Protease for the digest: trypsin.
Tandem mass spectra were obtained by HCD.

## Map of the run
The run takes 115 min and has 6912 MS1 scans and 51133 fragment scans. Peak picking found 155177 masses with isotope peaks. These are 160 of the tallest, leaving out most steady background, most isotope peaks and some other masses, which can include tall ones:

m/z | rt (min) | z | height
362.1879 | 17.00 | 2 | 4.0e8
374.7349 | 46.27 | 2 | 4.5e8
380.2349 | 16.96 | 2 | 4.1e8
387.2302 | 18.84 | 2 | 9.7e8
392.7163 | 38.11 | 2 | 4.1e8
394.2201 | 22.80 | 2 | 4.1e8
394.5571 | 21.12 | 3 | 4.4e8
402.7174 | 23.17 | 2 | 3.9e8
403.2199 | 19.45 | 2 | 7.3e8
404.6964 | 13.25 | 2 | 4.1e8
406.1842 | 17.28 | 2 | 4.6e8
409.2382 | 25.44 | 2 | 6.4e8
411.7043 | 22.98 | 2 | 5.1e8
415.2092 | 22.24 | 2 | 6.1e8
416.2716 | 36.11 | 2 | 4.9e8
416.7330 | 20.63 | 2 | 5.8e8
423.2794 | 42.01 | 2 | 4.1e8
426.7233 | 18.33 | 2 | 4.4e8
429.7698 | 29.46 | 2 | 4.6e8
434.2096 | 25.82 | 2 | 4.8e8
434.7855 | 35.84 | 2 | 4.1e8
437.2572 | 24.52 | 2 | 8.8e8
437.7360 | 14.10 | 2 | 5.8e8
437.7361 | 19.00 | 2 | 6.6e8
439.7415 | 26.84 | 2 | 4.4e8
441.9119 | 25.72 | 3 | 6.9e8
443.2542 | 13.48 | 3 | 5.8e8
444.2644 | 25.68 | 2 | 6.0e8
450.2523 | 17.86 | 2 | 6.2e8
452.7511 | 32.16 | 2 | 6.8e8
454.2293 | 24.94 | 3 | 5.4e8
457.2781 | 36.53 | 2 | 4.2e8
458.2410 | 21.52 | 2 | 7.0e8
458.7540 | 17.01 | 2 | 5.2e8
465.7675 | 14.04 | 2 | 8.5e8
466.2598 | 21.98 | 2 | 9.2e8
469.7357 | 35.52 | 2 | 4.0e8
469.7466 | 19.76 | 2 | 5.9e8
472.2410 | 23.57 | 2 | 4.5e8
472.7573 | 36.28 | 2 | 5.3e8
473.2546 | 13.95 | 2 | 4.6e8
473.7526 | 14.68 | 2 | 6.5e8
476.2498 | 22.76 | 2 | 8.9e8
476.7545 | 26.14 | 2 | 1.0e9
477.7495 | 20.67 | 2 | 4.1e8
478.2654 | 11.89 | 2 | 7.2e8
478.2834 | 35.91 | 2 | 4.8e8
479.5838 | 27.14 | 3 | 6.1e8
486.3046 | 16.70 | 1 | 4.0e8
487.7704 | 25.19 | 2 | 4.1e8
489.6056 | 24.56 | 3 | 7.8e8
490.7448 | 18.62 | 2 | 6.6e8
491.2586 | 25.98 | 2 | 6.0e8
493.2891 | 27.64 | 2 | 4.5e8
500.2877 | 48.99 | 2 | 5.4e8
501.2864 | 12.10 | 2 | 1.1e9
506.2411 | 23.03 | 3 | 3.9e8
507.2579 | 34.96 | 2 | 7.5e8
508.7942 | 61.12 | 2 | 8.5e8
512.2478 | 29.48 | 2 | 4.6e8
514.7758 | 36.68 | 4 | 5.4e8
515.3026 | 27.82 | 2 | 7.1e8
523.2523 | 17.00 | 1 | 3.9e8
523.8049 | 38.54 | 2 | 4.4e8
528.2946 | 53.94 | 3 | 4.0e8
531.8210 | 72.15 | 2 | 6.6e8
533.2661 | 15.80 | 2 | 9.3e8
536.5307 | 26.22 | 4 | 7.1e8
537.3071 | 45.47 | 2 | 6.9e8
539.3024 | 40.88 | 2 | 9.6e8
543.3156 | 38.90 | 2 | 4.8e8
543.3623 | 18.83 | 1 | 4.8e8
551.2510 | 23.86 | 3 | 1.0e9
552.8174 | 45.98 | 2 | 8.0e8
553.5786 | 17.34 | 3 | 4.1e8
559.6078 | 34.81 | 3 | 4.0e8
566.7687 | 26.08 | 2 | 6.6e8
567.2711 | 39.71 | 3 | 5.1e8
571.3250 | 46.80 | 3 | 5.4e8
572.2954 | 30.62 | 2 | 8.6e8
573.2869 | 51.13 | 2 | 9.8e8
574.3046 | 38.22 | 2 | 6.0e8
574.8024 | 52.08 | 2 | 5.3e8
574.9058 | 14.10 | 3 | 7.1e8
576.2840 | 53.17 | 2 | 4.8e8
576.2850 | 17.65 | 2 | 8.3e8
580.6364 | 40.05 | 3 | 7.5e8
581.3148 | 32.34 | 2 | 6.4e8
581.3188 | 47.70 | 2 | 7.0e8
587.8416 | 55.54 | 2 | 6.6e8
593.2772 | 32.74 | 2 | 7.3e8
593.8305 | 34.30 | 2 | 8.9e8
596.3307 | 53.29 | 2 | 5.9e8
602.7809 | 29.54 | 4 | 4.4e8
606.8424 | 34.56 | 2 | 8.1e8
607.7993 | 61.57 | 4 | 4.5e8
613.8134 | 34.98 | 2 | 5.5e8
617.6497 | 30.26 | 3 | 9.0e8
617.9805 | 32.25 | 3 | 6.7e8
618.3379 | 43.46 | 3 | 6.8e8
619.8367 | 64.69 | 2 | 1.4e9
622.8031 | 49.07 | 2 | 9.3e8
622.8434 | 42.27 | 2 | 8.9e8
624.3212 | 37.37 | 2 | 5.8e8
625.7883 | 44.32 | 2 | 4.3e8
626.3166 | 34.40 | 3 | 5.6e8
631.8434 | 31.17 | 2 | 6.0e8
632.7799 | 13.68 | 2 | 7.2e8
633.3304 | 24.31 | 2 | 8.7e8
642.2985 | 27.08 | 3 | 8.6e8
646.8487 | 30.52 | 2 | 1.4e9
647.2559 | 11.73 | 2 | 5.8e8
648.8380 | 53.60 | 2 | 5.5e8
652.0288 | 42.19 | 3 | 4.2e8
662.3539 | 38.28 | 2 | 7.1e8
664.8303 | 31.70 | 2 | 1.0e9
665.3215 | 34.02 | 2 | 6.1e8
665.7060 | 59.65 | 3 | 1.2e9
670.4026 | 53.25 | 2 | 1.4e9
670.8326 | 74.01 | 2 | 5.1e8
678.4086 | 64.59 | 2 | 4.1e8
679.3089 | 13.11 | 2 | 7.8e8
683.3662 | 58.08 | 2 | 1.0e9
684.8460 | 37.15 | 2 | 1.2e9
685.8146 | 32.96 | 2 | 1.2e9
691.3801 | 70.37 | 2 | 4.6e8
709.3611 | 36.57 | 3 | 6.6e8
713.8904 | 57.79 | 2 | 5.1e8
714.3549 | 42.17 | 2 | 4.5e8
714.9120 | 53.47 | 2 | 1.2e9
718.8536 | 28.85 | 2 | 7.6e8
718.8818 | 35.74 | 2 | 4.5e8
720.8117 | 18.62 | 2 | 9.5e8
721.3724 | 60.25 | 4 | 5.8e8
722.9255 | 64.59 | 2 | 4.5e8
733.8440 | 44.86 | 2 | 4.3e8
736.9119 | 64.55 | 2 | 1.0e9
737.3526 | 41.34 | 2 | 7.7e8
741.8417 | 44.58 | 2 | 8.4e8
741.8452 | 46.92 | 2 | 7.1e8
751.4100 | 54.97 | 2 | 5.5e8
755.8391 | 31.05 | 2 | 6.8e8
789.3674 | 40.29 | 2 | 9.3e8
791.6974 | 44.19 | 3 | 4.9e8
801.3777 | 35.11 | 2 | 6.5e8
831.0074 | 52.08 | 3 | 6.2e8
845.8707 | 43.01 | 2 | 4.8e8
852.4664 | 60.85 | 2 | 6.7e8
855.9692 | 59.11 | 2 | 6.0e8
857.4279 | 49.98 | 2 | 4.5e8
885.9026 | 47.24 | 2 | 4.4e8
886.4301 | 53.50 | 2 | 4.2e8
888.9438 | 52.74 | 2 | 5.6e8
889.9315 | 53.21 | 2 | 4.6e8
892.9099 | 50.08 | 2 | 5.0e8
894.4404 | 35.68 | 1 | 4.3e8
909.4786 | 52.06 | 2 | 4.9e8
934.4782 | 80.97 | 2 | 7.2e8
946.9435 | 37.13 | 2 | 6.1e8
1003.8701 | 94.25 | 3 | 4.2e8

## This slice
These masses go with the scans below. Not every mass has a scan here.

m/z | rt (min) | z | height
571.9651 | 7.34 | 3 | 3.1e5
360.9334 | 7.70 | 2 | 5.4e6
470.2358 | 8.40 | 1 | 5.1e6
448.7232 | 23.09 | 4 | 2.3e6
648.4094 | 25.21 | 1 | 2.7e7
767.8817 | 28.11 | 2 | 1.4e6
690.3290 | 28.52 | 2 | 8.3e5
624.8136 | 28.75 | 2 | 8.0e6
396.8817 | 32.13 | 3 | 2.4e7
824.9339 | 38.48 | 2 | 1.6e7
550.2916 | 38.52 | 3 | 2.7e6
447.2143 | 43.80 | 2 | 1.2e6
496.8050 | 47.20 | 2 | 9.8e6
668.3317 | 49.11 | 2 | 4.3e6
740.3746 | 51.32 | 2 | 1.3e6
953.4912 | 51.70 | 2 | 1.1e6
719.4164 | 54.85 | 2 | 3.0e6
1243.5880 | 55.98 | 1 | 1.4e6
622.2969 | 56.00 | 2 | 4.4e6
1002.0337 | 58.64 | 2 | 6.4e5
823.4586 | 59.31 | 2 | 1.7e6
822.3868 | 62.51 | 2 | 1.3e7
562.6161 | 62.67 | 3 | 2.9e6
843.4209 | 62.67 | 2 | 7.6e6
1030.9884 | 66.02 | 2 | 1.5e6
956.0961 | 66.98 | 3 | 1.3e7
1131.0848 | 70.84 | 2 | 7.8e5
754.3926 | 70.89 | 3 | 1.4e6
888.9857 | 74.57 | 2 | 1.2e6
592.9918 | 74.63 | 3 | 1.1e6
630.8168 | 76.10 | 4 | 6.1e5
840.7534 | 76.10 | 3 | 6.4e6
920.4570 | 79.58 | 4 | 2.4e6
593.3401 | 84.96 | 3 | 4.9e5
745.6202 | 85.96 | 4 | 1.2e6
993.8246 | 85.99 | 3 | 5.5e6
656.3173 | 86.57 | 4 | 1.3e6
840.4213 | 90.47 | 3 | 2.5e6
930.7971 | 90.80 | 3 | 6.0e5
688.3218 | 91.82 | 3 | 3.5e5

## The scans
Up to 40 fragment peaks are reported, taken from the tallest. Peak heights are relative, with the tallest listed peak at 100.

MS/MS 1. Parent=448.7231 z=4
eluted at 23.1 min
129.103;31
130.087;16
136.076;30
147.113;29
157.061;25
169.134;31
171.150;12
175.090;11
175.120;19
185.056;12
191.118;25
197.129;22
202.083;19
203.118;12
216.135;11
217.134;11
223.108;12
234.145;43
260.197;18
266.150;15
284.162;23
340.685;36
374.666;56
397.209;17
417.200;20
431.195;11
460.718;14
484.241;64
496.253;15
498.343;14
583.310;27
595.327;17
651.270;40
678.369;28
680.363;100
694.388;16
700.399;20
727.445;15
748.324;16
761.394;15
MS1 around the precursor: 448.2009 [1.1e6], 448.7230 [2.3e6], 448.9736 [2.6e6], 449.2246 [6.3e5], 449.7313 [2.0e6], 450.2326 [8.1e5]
Top hit: SNSTLHTSHFPVSYSK
P(correct): 0.90
Labelled peaks:
- y1-H2O, 129.10
- y1-NH3, 130.09
- immonium Y, 136.08
- y1, 147.11
- internal-PV-CO, 169.13
- b2-NH3, 185.06
- internal-PV, 197.13
- b2, 202.08
- y2-H2O, 216.14
- y2, 234.15
- internal-PVS-H2O, 266.15
- internal-PVS, 284.16
- y6++, 340.69
- y3, 397.21
- y4, 484.24
- y5, 583.31
- y6, 680.36

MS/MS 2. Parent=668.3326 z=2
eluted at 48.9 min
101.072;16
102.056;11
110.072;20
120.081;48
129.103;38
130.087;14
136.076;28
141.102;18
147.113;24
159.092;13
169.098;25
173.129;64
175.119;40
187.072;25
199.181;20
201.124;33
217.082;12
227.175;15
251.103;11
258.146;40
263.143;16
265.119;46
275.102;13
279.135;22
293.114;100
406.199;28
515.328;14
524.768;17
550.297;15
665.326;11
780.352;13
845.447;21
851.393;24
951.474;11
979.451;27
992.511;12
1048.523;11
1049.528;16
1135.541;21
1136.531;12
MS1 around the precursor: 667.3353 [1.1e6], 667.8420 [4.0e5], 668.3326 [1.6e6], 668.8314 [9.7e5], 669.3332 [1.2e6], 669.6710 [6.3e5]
Top hit: SIGVQADDFLDR
P(correct): 0.99
Labelled peaks:
- immonium Q, 101.07
- immonium F, 120.08
- a2, 173.13
- y1, 175.12
- b2, 201.12
- b3, 258.15
- y4, 550.30
- y5, 665.33
- y6, 780.35
- y7, 851.39
- y8, 979.45
- y10, 1135.54

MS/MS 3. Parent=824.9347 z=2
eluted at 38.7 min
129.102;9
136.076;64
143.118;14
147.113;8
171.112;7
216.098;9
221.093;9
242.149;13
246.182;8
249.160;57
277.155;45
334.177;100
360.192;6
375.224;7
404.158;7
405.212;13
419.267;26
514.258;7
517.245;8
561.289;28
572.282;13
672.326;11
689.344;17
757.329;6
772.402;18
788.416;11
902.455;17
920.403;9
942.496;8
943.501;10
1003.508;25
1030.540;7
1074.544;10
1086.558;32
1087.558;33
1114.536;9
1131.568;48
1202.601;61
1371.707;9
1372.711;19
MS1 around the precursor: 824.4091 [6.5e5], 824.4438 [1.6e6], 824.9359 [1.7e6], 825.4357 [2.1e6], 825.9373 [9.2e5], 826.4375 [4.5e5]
Top hit: LYGIAGATNVQGEEVK
P(correct): 0.99
Labelled peaks:
- y1-H2O, 129.10
- immonium Y, 136.08
- internal-GI-CO, 143.12
- y1, 147.11
- internal-GI, 171.11
- internal-TN, 216.10
- internal-YG, 221.09
- internal-GIA, 242.15
- y2, 246.18
- a2, 249.16
- b2, 277.16
- b3, 334.18
- y3, 375.22
- internal-YGIA, 405.21
- y5, 561.29
- y6-NH3, 672.33
- y6, 689.34
- y7, 788.42
- y8, 902.46
- y9, 1003.51
- y10, 1074.54
- y11-NH3, 1114.54
- y11, 1131.57
- y12, 1202.60
- y14, 1372.71

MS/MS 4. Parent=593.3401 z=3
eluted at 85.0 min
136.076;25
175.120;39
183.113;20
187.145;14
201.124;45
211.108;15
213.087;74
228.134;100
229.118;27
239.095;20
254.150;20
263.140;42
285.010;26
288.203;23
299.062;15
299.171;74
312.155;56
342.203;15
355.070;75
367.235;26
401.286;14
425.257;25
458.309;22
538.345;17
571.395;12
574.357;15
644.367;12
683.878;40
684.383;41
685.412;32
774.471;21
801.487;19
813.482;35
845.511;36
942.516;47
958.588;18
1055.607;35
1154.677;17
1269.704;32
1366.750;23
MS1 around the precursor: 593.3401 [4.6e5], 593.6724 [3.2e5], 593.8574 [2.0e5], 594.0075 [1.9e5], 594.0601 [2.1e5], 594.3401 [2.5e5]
Top hit: none found
Seems to contain ions of: DLLASILQSVK, charge 2, m/z 593.86; its peaks: b2 229.12, b3 342.20, y5 574.36, y7 774.47, y8 845.51, y9 958.59

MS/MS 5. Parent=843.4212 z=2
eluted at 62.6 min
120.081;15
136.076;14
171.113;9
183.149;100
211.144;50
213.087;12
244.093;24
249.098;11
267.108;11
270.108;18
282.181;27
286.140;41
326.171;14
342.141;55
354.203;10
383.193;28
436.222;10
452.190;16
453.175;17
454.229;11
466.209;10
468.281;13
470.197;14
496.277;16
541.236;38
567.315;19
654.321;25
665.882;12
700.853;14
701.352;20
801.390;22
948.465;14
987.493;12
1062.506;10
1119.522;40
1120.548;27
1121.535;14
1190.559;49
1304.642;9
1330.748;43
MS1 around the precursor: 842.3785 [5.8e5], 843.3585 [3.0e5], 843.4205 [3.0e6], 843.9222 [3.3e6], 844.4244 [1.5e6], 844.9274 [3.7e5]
Top hit: LGDPIAGNFFLAQHEG
P(correct): 0.99
Labelled peaks:
- immonium F, 120.08
- b2, 171.11
- internal-PI-CO, 183.15
- internal-PI, 211.14
- internal-DP, 213.09
- internal-HE-H2O, 249.10
- internal-HE, 267.11
- internal-GDP, 270.11
- internal-PIA, 282.18
- b3, 286.14
- internal-DPI, 326.17
- y3, 342.14
- b4, 383.19
- y4-H2O, 452.19
- y4-NH3, 453.18
- internal-GNFF, 466.21
- a5, 468.28
- y4, 470.20
- b5, 496.28
- y5, 541.24
- b6, 567.32
- y6, 654.32
- y13++, 700.85
- y13++ iso1, 701.35
- y7, 801.39
- y8, 948.47
- y9, 1062.51
- y10, 1119.52
- y11, 1190.56

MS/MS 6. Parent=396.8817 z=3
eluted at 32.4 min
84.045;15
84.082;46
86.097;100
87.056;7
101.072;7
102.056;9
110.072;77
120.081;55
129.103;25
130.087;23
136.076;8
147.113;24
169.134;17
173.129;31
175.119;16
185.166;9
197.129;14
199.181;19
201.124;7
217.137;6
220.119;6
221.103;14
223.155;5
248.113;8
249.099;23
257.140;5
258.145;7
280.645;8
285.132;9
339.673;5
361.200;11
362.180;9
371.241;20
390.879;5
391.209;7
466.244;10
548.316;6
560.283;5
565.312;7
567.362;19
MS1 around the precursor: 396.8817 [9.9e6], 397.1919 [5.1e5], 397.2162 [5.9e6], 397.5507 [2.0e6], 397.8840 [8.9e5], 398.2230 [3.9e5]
Top hit: QHLIHHFEK
P(correct): 0.60
Labelled peaks:
- immonium E-H2O, 84.05
- immonium K-NH3, 84.08
- immonium L/I, 86.10
- a1, 101.07
- immonium E, 102.06
- immonium H, 110.07
- immonium F, 120.08
- y1-H2O, 129.10
- y1-NH3, 130.09
- y1, 147.11
- b2-H2O, 248.11
- b2-NH3, 249.10
- internal-HF-CO, 257.14
- y2-H2O, 258.15
- y4++, 280.65
- internal-HF, 285.13
- b3-H2O, 361.20
- b3-NH3, 362.18
- prec-H2O+++, 390.88
- prec-NH3+++, 391.21
- y4, 560.28

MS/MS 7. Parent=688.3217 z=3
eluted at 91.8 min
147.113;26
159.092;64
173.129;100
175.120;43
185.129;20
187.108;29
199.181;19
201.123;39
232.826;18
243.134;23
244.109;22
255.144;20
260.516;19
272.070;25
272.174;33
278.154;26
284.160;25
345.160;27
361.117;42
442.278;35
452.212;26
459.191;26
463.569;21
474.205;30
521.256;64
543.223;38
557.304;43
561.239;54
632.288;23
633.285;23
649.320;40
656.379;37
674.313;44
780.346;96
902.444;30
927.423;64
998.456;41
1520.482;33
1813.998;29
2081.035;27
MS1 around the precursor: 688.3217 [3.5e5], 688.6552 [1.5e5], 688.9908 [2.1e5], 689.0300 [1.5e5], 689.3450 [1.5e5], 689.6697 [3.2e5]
Top hit: SIEC[Carbamidomethyl]AIIDYAFMQGWMK
P(correct): 0.99
Labelled peaks:
- y1, 147.11
- immonium W, 159.09
- a2, 173.13
- internal-AI, 185.13
- b2, 201.12
- internal-IE, 243.13
- internal-GW, 244.11
- y2, 278.15
- internal-C[Carbamidomethyl]AI, 345.16
- internal-EC[Carbamidomethyl]A, 361.12
- internal-IEC[Carbamidomethyl]A, 474.21
- y4, 521.26
- b5-H2O, 543.22
- b5, 561.24
- y5-NH3, 632.29
- y5, 649.32
- b6, 674.31
- y6, 780.35
- b8, 902.44
- y7, 927.42
- y8, 998.46

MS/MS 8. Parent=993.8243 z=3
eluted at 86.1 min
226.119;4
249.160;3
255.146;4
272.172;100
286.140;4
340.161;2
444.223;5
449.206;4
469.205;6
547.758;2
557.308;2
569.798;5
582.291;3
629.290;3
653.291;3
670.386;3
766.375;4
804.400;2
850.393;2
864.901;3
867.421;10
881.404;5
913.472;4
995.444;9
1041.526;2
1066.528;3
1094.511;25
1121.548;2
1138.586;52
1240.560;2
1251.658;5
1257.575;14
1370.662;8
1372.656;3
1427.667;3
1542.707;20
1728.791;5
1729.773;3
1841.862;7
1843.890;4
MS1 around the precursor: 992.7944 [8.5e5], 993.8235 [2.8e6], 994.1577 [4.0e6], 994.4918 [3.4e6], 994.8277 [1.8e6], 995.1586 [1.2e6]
Top hit: DTLADHLDNVYLGDWLPQNELLGDPR
P(correct): 0.99
Labelled peaks:
- internal-PQ, 226.12
- y2-NH3, 255.15
- y2, 272.17
- internal-LGD, 286.14
- internal-PQN, 340.16
- y4, 444.22
- internal-YLGD, 449.21
- internal-PQNE, 469.21
- b10++, 547.76
- y5, 557.31
- y10++, 569.80
- internal-PQNEL, 582.29
- b11++, 629.29
- b6, 653.29
- y6, 670.39
- b7, 766.38
- b15++, 864.90
- b8, 881.40
- y8, 913.47
- b9, 995.44
- y9, 1041.53
- b10, 1094.51
- y10-NH3, 1121.55
- y10, 1138.59
- b11-NH3, 1240.56
- y11, 1251.66
- b11, 1257.58
- b12, 1370.66
- b13, 1427.67
- b14, 1542.71
- b15, 1728.79
- b16, 1841.86

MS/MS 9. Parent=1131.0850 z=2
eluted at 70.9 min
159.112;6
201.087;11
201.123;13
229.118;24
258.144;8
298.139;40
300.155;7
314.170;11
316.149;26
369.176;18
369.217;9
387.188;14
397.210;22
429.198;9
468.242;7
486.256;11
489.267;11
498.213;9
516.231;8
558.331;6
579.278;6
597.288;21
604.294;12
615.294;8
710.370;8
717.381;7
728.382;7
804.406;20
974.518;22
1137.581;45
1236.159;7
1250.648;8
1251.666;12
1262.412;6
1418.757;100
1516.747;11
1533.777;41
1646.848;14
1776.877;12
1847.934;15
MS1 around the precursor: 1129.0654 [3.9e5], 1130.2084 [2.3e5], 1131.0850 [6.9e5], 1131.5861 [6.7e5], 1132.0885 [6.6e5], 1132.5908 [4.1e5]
Top hit: VESVAELDPAIYGLSLDENVK
P(correct): 0.98
Labelled peaks:
- internal-AE, 201.09
- a2, 201.12
- b2, 229.12
- internal-SVA, 258.14
- b3-H2O, 298.14
- internal-VAE, 300.16
- internal-AEL, 314.17
- b3, 316.15
- internal-ESVA, 387.19
- b4-H2O, 397.21
- internal-AELD, 429.20
- b5-H2O, 468.24
- b5, 486.26
- y4, 489.27
- b6-H2O, 597.29
- y5, 604.29
- b6, 615.29
- b7-H2O, 710.37
- y6, 717.38
- b7, 728.38
- y7, 804.41
- y9, 974.52
- y10, 1137.58
- y11, 1250.65
- y13, 1418.76
- y14-NH3, 1516.75
- y14, 1533.78
- y15, 1646.85

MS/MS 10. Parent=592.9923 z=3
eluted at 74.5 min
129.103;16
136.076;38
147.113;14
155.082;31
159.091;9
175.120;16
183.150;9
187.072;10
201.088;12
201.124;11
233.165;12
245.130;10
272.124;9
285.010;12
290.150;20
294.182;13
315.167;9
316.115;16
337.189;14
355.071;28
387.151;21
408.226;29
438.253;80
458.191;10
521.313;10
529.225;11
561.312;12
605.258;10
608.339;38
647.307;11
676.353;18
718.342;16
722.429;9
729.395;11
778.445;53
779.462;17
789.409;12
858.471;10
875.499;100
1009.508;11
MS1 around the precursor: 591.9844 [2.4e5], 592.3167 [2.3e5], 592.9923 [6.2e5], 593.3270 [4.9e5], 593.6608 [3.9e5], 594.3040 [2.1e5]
Top hit: AAFIDAEALPGISLNFK
P(correct): 0.99
Labelled peaks:
- y1-H2O, 129.10
- y1, 147.11
- internal-PG, 155.08
- internal-DA, 187.07
- internal-AE, 201.09
- internal-IS, 201.12
- internal-AEA, 272.12
- b3, 290.15
- y2, 294.18
- internal-SLN, 315.17
- internal-DAE, 316.12
- internal-DAEA, 387.15
- y3, 408.23
- y8++, 438.25
- y4, 521.31
- y5, 608.34
- b7, 718.34
- y7, 778.45
- y8-NH3, 858.47
- y8, 875.50

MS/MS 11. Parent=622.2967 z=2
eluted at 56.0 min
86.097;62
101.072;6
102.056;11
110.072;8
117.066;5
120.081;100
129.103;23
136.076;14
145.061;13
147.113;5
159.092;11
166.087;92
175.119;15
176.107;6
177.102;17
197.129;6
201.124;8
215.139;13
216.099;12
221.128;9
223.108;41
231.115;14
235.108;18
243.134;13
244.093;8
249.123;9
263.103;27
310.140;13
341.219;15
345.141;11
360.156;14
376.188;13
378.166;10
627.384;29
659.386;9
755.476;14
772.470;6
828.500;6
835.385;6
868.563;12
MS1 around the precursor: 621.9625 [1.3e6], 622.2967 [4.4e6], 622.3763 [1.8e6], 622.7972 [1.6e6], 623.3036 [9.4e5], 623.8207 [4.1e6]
Top hit: FTEITNEVSGF
P(correct): 0.99
Labelled peaks:
- immonium L/I, 86.10
- immonium E, 102.06
- internal-SG-CO, 117.07
- immonium F, 120.08
- internal-SG, 145.06
- y1, 166.09
- internal-IT-H2O, 197.13
- internal-IT, 215.14
- internal-TN, 216.10
- a2, 221.13
- y2, 223.11
- b2-H2O, 231.12
- internal-EI, 243.13
- internal-NE, 244.09
- b2, 249.12
- y3, 310.14
- internal-TNE, 345.14
- b3-H2O, 360.16
- b3, 378.17
- b7, 835.39

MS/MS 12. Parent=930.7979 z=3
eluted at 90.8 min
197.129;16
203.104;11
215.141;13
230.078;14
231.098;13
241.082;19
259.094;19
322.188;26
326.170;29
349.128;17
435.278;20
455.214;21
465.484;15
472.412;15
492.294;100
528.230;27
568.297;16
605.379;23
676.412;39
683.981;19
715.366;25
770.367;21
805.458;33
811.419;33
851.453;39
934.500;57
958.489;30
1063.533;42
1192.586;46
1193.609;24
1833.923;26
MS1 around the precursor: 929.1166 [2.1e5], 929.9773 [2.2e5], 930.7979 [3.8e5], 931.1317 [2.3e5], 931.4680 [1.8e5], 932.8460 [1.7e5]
Top hit: SGVPVEELFPTAEEIEEEEAIGLFR
P(correct): 0.90
Labelled peaks:
- internal-VP, 197.13
- internal-EE-CO, 231.10
- internal-EE-H2O, 241.08
- internal-EE, 259.09
- y2, 322.19
- internal-PVE, 326.17
- internal-PVEE, 455.21
- y4, 492.29
- internal-PTAEE, 528.23
- internal-PVEEL, 568.30
- y5, 605.38
- y6, 676.41
- internal-PVEELF, 715.37
- y7, 805.46
- b8, 811.42
- y8, 934.50
- b9, 958.49
- y10, 1192.59

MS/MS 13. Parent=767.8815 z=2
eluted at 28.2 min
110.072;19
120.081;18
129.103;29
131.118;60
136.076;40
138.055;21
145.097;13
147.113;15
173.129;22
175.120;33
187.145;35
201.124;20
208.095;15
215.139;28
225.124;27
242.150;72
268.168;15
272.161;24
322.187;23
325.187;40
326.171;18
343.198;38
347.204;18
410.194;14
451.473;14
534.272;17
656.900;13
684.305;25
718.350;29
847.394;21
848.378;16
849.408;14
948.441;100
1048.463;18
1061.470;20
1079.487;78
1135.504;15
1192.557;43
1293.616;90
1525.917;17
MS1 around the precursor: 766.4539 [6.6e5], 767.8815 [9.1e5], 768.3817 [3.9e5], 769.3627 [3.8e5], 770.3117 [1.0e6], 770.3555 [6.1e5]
Top hit: LQTLMTENQETAR
P(correct): 0.99
Labelled peaks:
- y1, 175.12
- internal-TL-CO, 187.15
- internal-TL, 215.14
- b2-NH3, 225.12
- b2, 242.15
- b3-H2O, 325.19
- b3-NH3, 326.17
- b3, 343.20
- y3, 347.20
- y6, 718.35
- y7, 847.39
- y8, 948.44
- y9-H2O, 1061.47
- y9, 1079.49
- y10, 1192.56
- y11, 1293.62

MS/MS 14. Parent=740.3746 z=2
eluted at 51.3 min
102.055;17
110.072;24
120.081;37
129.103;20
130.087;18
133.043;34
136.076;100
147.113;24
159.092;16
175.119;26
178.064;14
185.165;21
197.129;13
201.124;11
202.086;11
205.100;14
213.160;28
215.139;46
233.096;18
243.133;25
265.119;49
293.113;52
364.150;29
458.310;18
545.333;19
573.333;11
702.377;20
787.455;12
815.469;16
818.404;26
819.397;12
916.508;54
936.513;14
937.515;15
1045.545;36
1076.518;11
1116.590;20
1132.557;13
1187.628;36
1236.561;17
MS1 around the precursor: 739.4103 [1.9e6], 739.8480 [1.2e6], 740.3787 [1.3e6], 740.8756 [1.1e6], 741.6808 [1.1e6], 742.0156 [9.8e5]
Top hit: YEAAETLEDVALR
P(correct): 0.99
Labelled peaks:
- immonium E, 102.06
- immonium Y, 136.08
- y1, 175.12
- internal-TL-H2O, 197.13
- internal-TL, 215.14
- internal-LE, 243.13
- a2, 265.12
- b2, 293.11
- b3, 364.15
- y4, 458.31
- y5, 573.33
- y6, 702.38
- y7, 815.47
- y8, 916.51
- y9, 1045.55
- y10, 1116.59
- y11, 1187.63

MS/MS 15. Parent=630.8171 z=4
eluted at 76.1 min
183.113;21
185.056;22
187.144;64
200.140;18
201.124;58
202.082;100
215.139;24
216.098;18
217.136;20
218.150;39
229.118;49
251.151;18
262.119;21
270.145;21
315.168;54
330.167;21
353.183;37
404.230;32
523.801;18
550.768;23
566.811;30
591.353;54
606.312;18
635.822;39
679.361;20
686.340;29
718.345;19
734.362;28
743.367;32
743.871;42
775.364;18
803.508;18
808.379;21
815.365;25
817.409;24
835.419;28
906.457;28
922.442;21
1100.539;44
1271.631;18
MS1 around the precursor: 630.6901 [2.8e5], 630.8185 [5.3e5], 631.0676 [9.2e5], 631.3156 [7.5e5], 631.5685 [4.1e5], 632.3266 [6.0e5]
Top hit: SNLMTIDLFNTGIGHATQMAWAK
P(correct): 0.99
Labelled peaks:
- b2-NH3, 185.06
- internal-TI-CO, 187.14
- y2-H2O, 200.14
- y2-NH3, 201.12
- b2, 202.08
- internal-TI, 215.14
- internal-NT, 216.10
- y2, 218.15
- internal-ID, 229.12
- internal-FN, 262.12
- b3, 315.17
- internal-TID, 330.17
- y3, 404.23
- y10++, 550.77
- y5, 606.31
- y12++, 635.82
- y13++, 686.34
- y6, 734.36
- y14++, 743.37
- y14++ iso1, 743.87
- b7, 775.36
- y15-NH3++, 808.38
- y7-H2O, 817.41
- y7, 835.42
- y8, 906.46
- y17-NH3++, 922.44
- y10, 1100.54

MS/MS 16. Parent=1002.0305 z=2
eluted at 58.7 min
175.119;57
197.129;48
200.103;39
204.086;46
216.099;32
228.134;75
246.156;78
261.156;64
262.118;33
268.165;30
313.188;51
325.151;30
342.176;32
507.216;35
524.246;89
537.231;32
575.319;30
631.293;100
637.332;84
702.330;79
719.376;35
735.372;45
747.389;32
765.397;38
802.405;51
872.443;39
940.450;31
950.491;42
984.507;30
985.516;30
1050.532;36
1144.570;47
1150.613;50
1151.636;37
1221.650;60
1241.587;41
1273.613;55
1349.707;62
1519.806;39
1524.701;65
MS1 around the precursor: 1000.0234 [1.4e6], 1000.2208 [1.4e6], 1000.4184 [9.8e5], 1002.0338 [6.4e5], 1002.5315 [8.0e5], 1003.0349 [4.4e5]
Top hit: QALNNLQATVNAYELVNK
P(correct): 0.90
Labelled peaks:
- b2, 200.10
- y2, 261.16
- b3, 313.19
- internal-LNN, 342.18
- b5-NH3, 524.25
- b6-NH3, 637.33
- b7-NH3, 765.40
- y8, 950.49
- y10, 1150.61
- y11, 1221.65
- y12, 1349.71

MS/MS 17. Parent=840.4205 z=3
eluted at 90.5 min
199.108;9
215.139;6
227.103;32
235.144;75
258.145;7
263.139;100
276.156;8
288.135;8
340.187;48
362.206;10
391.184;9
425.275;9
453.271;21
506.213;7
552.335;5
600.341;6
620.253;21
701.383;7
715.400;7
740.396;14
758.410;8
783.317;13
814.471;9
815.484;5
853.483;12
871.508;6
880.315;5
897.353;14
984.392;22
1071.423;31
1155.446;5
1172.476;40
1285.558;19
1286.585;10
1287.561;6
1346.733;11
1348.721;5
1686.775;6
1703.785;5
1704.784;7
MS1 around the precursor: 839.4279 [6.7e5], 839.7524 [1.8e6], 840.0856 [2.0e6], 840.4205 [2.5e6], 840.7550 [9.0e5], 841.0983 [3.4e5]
Top hit: VYVPELIFGTLLTSSNYNDDEK at M+2
P(correct): 0.99
Labelled peaks:
- internal-PE-CO, 199.11
- internal-TL, 215.14
- internal-PE, 227.10
- a2, 235.14
- y2-H2O, 258.15
- b2, 263.14
- y2, 276.16
- internal-PEL, 340.19
- b3, 362.21
- y3, 391.18
- internal-PELI, 453.27
- y4, 506.21
- internal-PELIF, 600.34
- y5, 620.25
- b6, 701.38
- y6, 783.32
- b7, 814.47
- y7, 897.35
- y8, 984.39
- y9, 1071.42
- y10-NH3, 1155.45
- y10, 1172.48
- y11, 1285.56
- y15, 1703.79
- y15 iso1, 1704.78

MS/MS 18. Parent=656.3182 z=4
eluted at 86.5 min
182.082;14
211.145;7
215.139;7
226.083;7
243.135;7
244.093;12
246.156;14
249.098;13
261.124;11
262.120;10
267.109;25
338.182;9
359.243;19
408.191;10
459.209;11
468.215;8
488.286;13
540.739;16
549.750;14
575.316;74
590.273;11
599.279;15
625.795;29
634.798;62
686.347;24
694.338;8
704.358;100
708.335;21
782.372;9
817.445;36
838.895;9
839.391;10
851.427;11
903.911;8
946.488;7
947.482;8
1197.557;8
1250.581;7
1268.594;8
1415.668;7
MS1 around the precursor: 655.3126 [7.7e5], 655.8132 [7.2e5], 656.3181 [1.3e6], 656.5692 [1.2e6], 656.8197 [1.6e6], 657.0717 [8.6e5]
Top hit: EHTTDITHYVAFFNELESELAR
P(correct): 0.99
Labelled peaks:
- internal-IT, 215.14
- internal-NE-H2O, 226.08
- internal-EL, 243.14
- internal-NE, 244.09
- y2, 246.16
- b2-H2O, 249.10
- internal-FN, 262.12
- b2, 267.11
- y3, 359.24
- b8-H2O++, 459.21
- b8++, 468.22
- y4, 488.29
- b9-H2O++, 540.74
- b9++, 549.75
- y5, 575.32
- b10-H2O++, 590.27
- b10++, 599.28
- b11-H2O++, 625.80
- b11++, 634.80
- y6-H2O, 686.35
- y6, 704.36
- b12++, 708.34
- y7, 817.45
- b14++, 838.90
- b14++ iso1, 839.39
- y8, 946.49
- b10, 1197.56
- b11-H2O, 1250.58
- b11, 1268.59
- b12, 1415.67

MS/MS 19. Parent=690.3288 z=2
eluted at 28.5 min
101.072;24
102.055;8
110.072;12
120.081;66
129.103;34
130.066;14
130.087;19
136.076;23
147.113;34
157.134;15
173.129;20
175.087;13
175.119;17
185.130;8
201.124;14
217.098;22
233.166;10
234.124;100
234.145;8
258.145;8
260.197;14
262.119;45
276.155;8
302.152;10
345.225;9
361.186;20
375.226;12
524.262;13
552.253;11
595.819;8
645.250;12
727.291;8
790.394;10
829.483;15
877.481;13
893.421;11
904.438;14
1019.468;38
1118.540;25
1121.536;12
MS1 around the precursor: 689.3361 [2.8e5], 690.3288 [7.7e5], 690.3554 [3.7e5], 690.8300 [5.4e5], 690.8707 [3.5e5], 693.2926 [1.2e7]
Top hit: NFVDNSDNVVEK
P(correct): 0.99
Labelled peaks:
- immonium E, 102.06
- immonium F, 120.08
- y1-H2O, 129.10
- y1-NH3, 130.09
- y1, 147.11
- a2, 234.12
- y2-H2O, 258.15
- b2, 262.12
- y2, 276.16
- b3, 361.19
- y3, 375.23
- y7, 790.39
- y8, 904.44
- y9, 1019.47
- y10, 1118.54

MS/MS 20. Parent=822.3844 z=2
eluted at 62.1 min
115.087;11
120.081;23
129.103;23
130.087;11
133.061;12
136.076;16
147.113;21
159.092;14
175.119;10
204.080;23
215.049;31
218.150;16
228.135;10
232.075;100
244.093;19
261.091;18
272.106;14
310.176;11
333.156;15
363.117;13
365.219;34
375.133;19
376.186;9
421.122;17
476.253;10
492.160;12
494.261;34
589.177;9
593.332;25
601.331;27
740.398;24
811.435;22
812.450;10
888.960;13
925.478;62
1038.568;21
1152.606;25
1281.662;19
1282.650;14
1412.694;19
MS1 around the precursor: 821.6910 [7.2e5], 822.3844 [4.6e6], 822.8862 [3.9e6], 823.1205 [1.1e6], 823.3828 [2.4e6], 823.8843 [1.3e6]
Top hit: AC[Carbamidomethyl]MENINAFVEFAK
P(correct): 0.99
Labelled peaks:
- immonium F, 120.08
- y1-H2O, 129.10
- y1-NH3, 130.09
- y1, 147.11
- a2, 204.08
- y2, 218.15
- internal-NI, 228.14
- b2, 232.08
- internal-EN, 244.09
- internal-ME, 261.09
- internal-NAF, 333.16
- b3, 363.12
- y3, 365.22
- internal-MEN, 375.13
- internal-FVE, 376.19
- internal-C[Carbamidomethyl]ME, 421.12
- y4-H2O, 476.25
- b4, 492.16
- y4, 494.26
- b5-NH3, 589.18
- y5, 593.33
- y6, 740.40
- y7, 811.44
- y8, 925.48
- y9, 1038.57
- y10, 1152.61
- y12, 1412.69

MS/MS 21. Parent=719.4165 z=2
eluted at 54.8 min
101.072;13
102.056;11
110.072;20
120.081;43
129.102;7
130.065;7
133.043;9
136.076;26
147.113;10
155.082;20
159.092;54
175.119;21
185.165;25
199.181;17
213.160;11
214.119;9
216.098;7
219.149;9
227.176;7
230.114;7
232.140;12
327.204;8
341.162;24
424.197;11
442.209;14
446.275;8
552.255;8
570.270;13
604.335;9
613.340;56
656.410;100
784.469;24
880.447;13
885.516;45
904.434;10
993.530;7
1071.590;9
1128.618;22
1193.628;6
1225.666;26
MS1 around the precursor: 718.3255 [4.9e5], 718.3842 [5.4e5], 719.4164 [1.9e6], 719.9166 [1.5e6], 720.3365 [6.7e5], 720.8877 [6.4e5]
Top hit: LVPGWTQPITIGR
P(correct): 0.99
Labelled peaks:
- immonium Q, 101.07
- internal-PG, 155.08
- immonium W, 159.09
- y1, 175.12
- a2, 185.17
- b2, 213.16
- internal-TQ, 230.11
- y2, 232.14
- internal-PGW, 341.16
- internal-PGWT, 442.21
- y4, 446.28
- internal-PGWTQ, 570.27
- y11-H2O++, 604.34
- y11++, 613.34
- y6, 656.41
- y7, 784.47
- y8, 885.52
- y9, 1071.59
- y10, 1128.62
- y11, 1225.67

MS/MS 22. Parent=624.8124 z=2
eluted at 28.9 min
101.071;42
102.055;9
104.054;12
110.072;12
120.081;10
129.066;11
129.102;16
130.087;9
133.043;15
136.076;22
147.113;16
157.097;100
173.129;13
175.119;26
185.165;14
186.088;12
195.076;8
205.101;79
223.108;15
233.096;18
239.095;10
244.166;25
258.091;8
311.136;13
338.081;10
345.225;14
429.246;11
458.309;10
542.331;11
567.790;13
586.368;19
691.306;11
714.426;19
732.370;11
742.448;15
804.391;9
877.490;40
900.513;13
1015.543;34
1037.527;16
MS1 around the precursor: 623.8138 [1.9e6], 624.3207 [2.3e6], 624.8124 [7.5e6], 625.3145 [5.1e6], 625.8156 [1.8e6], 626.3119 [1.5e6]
Top hit: NPC[Carbamidomethyl]YQQLAVR
P(correct): 0.99
Labelled peaks:
- immonium Q, 101.07
- immonium C(cam), 133.04
- immonium Y, 136.08
- y1, 175.12
- b2-NH3, 195.08
- y3, 345.23
- y4, 458.31
- y9++, 567.79
- y5, 586.37
- y6, 714.43
- y7, 877.49
- y8, 1037.53

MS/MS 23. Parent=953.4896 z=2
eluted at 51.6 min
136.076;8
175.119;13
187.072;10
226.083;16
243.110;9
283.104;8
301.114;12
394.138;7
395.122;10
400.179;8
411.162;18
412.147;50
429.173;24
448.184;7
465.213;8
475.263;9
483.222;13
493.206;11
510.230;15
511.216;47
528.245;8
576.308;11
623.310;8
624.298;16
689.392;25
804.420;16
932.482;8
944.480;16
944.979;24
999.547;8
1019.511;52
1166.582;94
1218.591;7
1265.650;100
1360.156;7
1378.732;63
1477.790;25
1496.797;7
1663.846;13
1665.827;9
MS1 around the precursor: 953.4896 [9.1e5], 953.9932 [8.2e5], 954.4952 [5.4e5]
Top hit: QNGEVIVFSQDLTTAQR
P(correct): 0.99
Labelled peaks:
- y1, 175.12
- internal-GE, 187.07
- b2-NH3, 226.08
- b2, 243.11
- b3-NH3, 283.10
- internal-NGE, 301.11
- b4-H2O, 411.16
- b4-NH3, 412.15
- b4, 429.17
- y4, 475.26
- b5-H2O, 510.23
- b5-NH3, 511.22
- b5, 528.25
- y5, 576.31
- b6-H2O, 623.31
- b6-NH3, 624.30
- y6, 689.39
- y7, 804.42
- y8, 932.48
- prec-H2O++, 944.48
- prec-NH3++, 944.98
- y9, 1019.51
- y10, 1166.58
- y11, 1265.65
- y12, 1378.73
- y13, 1477.79

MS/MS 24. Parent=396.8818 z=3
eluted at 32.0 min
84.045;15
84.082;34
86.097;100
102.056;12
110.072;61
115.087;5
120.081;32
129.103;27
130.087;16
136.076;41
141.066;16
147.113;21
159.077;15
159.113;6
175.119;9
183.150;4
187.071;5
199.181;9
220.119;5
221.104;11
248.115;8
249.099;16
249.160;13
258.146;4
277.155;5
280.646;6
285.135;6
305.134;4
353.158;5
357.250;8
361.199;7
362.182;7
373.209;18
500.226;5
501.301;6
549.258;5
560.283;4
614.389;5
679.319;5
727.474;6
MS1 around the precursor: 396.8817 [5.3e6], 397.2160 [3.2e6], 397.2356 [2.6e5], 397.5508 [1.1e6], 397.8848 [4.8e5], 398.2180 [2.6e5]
Top hit: QHLIHHFEK
P(correct): 0.70
Labelled peaks:
- immonium E-H2O, 84.05
- immonium K-NH3, 84.08
- immonium L/I, 86.10
- immonium E, 102.06
- immonium H, 110.07
- immonium F, 120.08
- y1-H2O, 129.10
- y1-NH3, 130.09
- y1, 147.11
- b2-H2O, 248.12
- b2-NH3, 249.10
- y2-H2O, 258.15
- y4++, 280.65
- internal-HF, 285.14
- b3-H2O, 361.20
- b3-NH3, 362.18
- y4, 560.28
- y5-H2O, 679.32

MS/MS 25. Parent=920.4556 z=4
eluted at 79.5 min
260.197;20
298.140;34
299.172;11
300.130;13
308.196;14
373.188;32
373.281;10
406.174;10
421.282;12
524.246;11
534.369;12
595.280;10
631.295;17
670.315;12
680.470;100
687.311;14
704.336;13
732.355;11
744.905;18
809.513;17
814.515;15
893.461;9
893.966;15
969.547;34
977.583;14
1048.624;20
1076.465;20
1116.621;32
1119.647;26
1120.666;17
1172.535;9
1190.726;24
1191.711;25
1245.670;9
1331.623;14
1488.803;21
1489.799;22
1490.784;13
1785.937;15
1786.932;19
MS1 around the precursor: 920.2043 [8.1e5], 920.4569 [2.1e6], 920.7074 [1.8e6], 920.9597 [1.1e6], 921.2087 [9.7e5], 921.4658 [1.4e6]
Top hit: GLQQNYQDEIAAVGNQYPAEPFQFC[Carbamidomethyl]EPPLILK at M+1
P(correct): 0.70
Competing matches: GLQQNYQDEIAAVGN[Deamidated]QYPAEPFQFC[Carbamidomethyl]EPPLILK, 0.15
Labelled peaks, assuming the first:
- y2, 260.20
- internal-PAE, 298.14
- b3, 299.17
- internal-GNQ, 300.13
- internal-PPL, 308.20
- internal-PFQ, 373.19
- y3, 373.28
- internal-QNY, 406.17
- internal-PPLI, 421.28
- b5-NH3, 524.25
- internal-PPLIL, 534.37
- y6, 680.47
- b6-NH3, 687.31
- b6, 704.34
- y12++, 744.91
- y7, 809.51
- y15++, 893.46
- y15++ iso1, 893.97
- y8, 969.55
- b9, 1076.47
- y9, 1116.62
- b12, 1331.62
- y12, 1488.80
- y12 iso1, 1489.80
- y15, 1785.94
- y15 iso1, 1786.93

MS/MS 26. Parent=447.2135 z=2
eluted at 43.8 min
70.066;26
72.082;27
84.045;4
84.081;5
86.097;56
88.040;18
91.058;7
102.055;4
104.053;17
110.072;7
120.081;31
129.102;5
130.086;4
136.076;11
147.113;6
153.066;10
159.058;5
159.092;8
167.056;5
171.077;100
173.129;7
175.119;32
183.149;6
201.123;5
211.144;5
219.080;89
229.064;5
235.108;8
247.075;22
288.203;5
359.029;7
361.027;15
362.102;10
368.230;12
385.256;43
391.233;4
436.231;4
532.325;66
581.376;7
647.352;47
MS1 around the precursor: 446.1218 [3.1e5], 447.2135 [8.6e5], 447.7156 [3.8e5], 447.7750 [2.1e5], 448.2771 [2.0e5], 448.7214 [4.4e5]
Top hit: DMDFPIR
P(correct): 0.99
Labelled peaks:
- immonium P, 70.07
- immonium L/I, 86.10
- a1, 88.04
- immonium M, 104.05
- immonium F, 120.08
- y1, 175.12
- internal-PI-CO, 183.15
- internal-PI, 211.14
- a2, 219.08
- b2-H2O, 229.06
- b2, 247.08
- y2, 288.20
- b3, 362.10
- y3-NH3, 368.23
- y3, 385.26
- y4, 532.33
- y5, 647.35

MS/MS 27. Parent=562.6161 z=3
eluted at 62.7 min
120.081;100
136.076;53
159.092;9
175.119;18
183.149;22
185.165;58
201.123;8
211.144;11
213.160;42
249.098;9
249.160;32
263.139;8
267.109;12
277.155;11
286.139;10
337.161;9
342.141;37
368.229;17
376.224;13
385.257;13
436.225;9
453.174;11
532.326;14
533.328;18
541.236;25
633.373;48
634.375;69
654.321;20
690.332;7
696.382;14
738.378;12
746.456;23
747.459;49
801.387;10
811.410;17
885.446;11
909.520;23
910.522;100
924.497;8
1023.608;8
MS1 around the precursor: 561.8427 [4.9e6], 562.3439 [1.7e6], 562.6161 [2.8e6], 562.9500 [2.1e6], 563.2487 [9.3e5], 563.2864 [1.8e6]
Same neutral mass as scan 5, in a different charge state and at about the same time. Shared peaks include scan 5's b3, y3, y5, y6 and y7.
Top hit: LGDPIAGNFFLAQHEG
P(correct): 0.90
Labelled peaks:
- immonium F, 120.08
- b3, 286.14
- internal-AQH, 337.16
- y3, 342.14
- y4-NH3, 453.17
- y5, 541.24
- y6, 654.32
- b8, 738.38
- y7, 801.39
- b9, 885.45
Probably co-isolated: VLYITFPIR, charge 2, m/z 561.34; its peaks: y1 175.12, b2 213.16, b3 376.22, y3 385.26, y4 532.33, y5 633.37, y6 746.46, y7 909.52

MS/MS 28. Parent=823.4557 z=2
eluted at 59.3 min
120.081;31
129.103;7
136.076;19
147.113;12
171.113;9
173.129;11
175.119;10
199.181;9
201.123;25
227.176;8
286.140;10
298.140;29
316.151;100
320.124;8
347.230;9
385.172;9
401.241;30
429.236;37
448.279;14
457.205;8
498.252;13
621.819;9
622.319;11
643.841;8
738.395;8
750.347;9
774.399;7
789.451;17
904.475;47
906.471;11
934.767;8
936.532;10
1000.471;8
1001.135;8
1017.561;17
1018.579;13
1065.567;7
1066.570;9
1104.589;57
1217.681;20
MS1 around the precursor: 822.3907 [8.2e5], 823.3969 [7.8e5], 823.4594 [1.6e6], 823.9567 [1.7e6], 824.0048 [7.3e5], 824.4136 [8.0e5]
Top hit: ISDLISIN[Deamidated]NNLTSIK
P(correct): 0.95
Labelled peaks:
- y1-H2O, 129.10
- y1, 147.11
- a2, 173.13
- internal-LI-CO, 199.18
- b2, 201.12
- internal-LI, 227.18
- b3-H2O, 298.14
- b3, 316.15
- y3, 347.23
- a4, 401.24
- b4, 429.24
- y4, 448.28
- internal-IN[Deamidated]NN, 457.21
- y7, 789.45
- y8, 904.48
- y9, 1017.56
- y10, 1104.59
- y11, 1217.68

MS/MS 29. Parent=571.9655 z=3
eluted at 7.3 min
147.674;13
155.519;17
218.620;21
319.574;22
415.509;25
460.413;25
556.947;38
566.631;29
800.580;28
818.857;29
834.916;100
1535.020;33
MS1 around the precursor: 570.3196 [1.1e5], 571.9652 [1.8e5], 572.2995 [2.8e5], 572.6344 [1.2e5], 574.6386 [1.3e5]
Top hit: none found

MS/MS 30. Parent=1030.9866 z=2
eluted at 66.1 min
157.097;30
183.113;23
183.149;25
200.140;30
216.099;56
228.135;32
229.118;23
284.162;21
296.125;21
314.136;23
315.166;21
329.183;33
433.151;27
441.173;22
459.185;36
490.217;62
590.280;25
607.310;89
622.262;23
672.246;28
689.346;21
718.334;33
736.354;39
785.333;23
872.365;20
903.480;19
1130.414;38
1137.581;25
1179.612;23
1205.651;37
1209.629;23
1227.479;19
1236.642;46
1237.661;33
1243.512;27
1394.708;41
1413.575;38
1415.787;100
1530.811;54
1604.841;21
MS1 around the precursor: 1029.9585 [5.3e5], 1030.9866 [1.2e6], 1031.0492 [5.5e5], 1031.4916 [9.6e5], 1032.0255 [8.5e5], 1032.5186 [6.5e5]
Top hit: ADGQSPSENEDISTIVTNIA
P(correct): 0.60
Labelled peaks:
- a3, 216.10
- b5-H2O, 441.17
- b5, 459.19
- b11, 1130.41
- b12, 1243.51
- b14-H2O, 1413.58

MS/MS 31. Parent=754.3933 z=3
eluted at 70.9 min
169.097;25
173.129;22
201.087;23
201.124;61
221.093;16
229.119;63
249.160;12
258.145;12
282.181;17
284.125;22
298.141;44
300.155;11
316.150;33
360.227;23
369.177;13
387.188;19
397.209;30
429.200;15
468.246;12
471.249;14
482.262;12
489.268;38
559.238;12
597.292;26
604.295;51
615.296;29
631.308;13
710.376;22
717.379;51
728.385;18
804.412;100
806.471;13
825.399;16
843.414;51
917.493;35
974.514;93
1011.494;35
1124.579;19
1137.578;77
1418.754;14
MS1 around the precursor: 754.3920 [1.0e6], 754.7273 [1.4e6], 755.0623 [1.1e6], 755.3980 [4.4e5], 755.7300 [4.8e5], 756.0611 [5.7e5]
The same neutral mass as scan 9, at another charge and at about the same time. Shared peaks include that scan's b7, y4, y5, y6, y7, y9, y10 and y13.
Top hit: VESVAELDPAIYGLSLDENVK
P(correct): 0.99
Labelled peaks:
- internal-PA, 169.10
- internal-AE, 201.09
- a2, 201.12
- internal-YG, 221.09
- b2, 229.12
- internal-SVA, 258.15
- internal-PAI, 282.18
- internal-DPA, 284.13
- b3-H2O, 298.14
- internal-VAE, 300.16
- b3, 316.15
- y3, 360.23
- internal-ESVA, 387.19
- b4-H2O, 397.21
- internal-AELD, 429.20
- b5-H2O, 468.25
- y4, 489.27
- b6-H2O, 597.29
- y5, 604.30
- b6, 615.30
- b7-H2O, 710.38
- y6, 717.38
- b7, 728.39
- y7, 804.41
- b8-H2O, 825.40
- b8, 843.41
- y8, 917.49
- y9, 974.51
- b10, 1011.49
- b11, 1124.58
- y10, 1137.58
- y13, 1418.75

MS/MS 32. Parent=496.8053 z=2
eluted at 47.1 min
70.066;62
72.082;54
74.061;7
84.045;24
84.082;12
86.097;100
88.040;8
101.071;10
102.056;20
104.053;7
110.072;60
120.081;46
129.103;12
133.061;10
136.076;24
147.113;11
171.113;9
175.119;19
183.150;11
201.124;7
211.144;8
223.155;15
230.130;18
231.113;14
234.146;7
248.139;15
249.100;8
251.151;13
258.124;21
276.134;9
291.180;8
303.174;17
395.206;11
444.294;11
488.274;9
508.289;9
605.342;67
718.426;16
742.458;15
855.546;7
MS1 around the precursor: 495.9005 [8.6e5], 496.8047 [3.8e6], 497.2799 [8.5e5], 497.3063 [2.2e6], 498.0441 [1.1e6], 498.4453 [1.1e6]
Top hit: HLQLVNIR
P(correct): 0.40
Labelled peaks:
- immonium V, 72.08
- immonium Q-NH3, 84.05
- immonium L/I, 86.10
- immonium Q, 101.07
- immonium H, 110.07
- y1, 175.12
- a2, 223.16
- b2, 251.15
- y6, 742.46
- y7, 855.55

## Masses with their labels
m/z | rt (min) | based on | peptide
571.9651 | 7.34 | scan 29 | no label
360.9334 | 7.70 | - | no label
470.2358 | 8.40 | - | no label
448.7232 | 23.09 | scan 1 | SNSTLHTSHFPVSYSK
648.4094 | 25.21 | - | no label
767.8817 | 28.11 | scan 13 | LQTLMTENQETAR
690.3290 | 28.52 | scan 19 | NFVDNSDNVVEK
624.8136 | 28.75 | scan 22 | NPC[Carbamidomethyl]YQQLAVR
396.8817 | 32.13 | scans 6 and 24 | QHLIHHFEK (uncertain)
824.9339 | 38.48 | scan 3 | LYGIAGATNVQGEEVK
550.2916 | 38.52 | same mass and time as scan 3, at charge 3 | LYGIAGATNVQGEEVK
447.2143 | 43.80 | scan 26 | DMDFPIR
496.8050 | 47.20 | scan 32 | HLQLVNIR (only a guess)
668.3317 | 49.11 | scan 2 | SIGVQADDFLDR
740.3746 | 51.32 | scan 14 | YEAAETLEDVALR
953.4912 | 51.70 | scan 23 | QNGEVIVFSQDLTTAQR
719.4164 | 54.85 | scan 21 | LVPGWTQPITIGR
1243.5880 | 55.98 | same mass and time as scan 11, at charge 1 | FTEITNEVSGF
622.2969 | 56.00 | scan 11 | FTEITNEVSGF
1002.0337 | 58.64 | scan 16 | QALNNLQATVNAYELVNK
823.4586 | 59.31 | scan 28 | ISDLISIN[Deamidated]NNLTSIK
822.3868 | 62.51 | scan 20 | AC[Carbamidomethyl]MENINAFVEFAK
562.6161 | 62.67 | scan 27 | LGDPIAGNFFLAQHEG
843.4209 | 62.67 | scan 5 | LGDPIAGNFFLAQHEG
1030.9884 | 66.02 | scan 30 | ADGQSPSENEDISTIVTNIA (uncertain)
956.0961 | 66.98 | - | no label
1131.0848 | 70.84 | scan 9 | VESVAELDPAIYGLSLDENVK
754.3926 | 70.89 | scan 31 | VESVAELDPAIYGLSLDENVK
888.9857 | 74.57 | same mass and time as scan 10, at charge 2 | AAFIDAEALPGISLNFK
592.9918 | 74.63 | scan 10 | AAFIDAEALPGISLNFK
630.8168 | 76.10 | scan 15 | SNLMTIDLFNTGIGHATQMAWAK
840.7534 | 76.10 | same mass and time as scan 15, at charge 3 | SNLMTIDLFNTGIGHATQMAWAK
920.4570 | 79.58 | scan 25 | GLQQNYQDEIAAVGNQYPAEPFQFC[Carbamidomethyl]EPPLILK at M+1 (modification uncertain)
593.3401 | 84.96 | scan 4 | no label
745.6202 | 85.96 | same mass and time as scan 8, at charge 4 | DTLADHLDNVYLGDWLPQNELLGDPR
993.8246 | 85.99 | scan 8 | DTLADHLDNVYLGDWLPQNELLGDPR
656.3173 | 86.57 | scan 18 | EHTTDITHYVAFFNELESELAR
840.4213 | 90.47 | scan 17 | VYVPELIFGTLLTSSNYNDDEK at M+2
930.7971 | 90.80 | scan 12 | SGVPVEELFPTAEEIEEEEAIGLFR
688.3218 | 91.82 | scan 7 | SIEC[Carbamidomethyl]AIIDYAFMQGWMK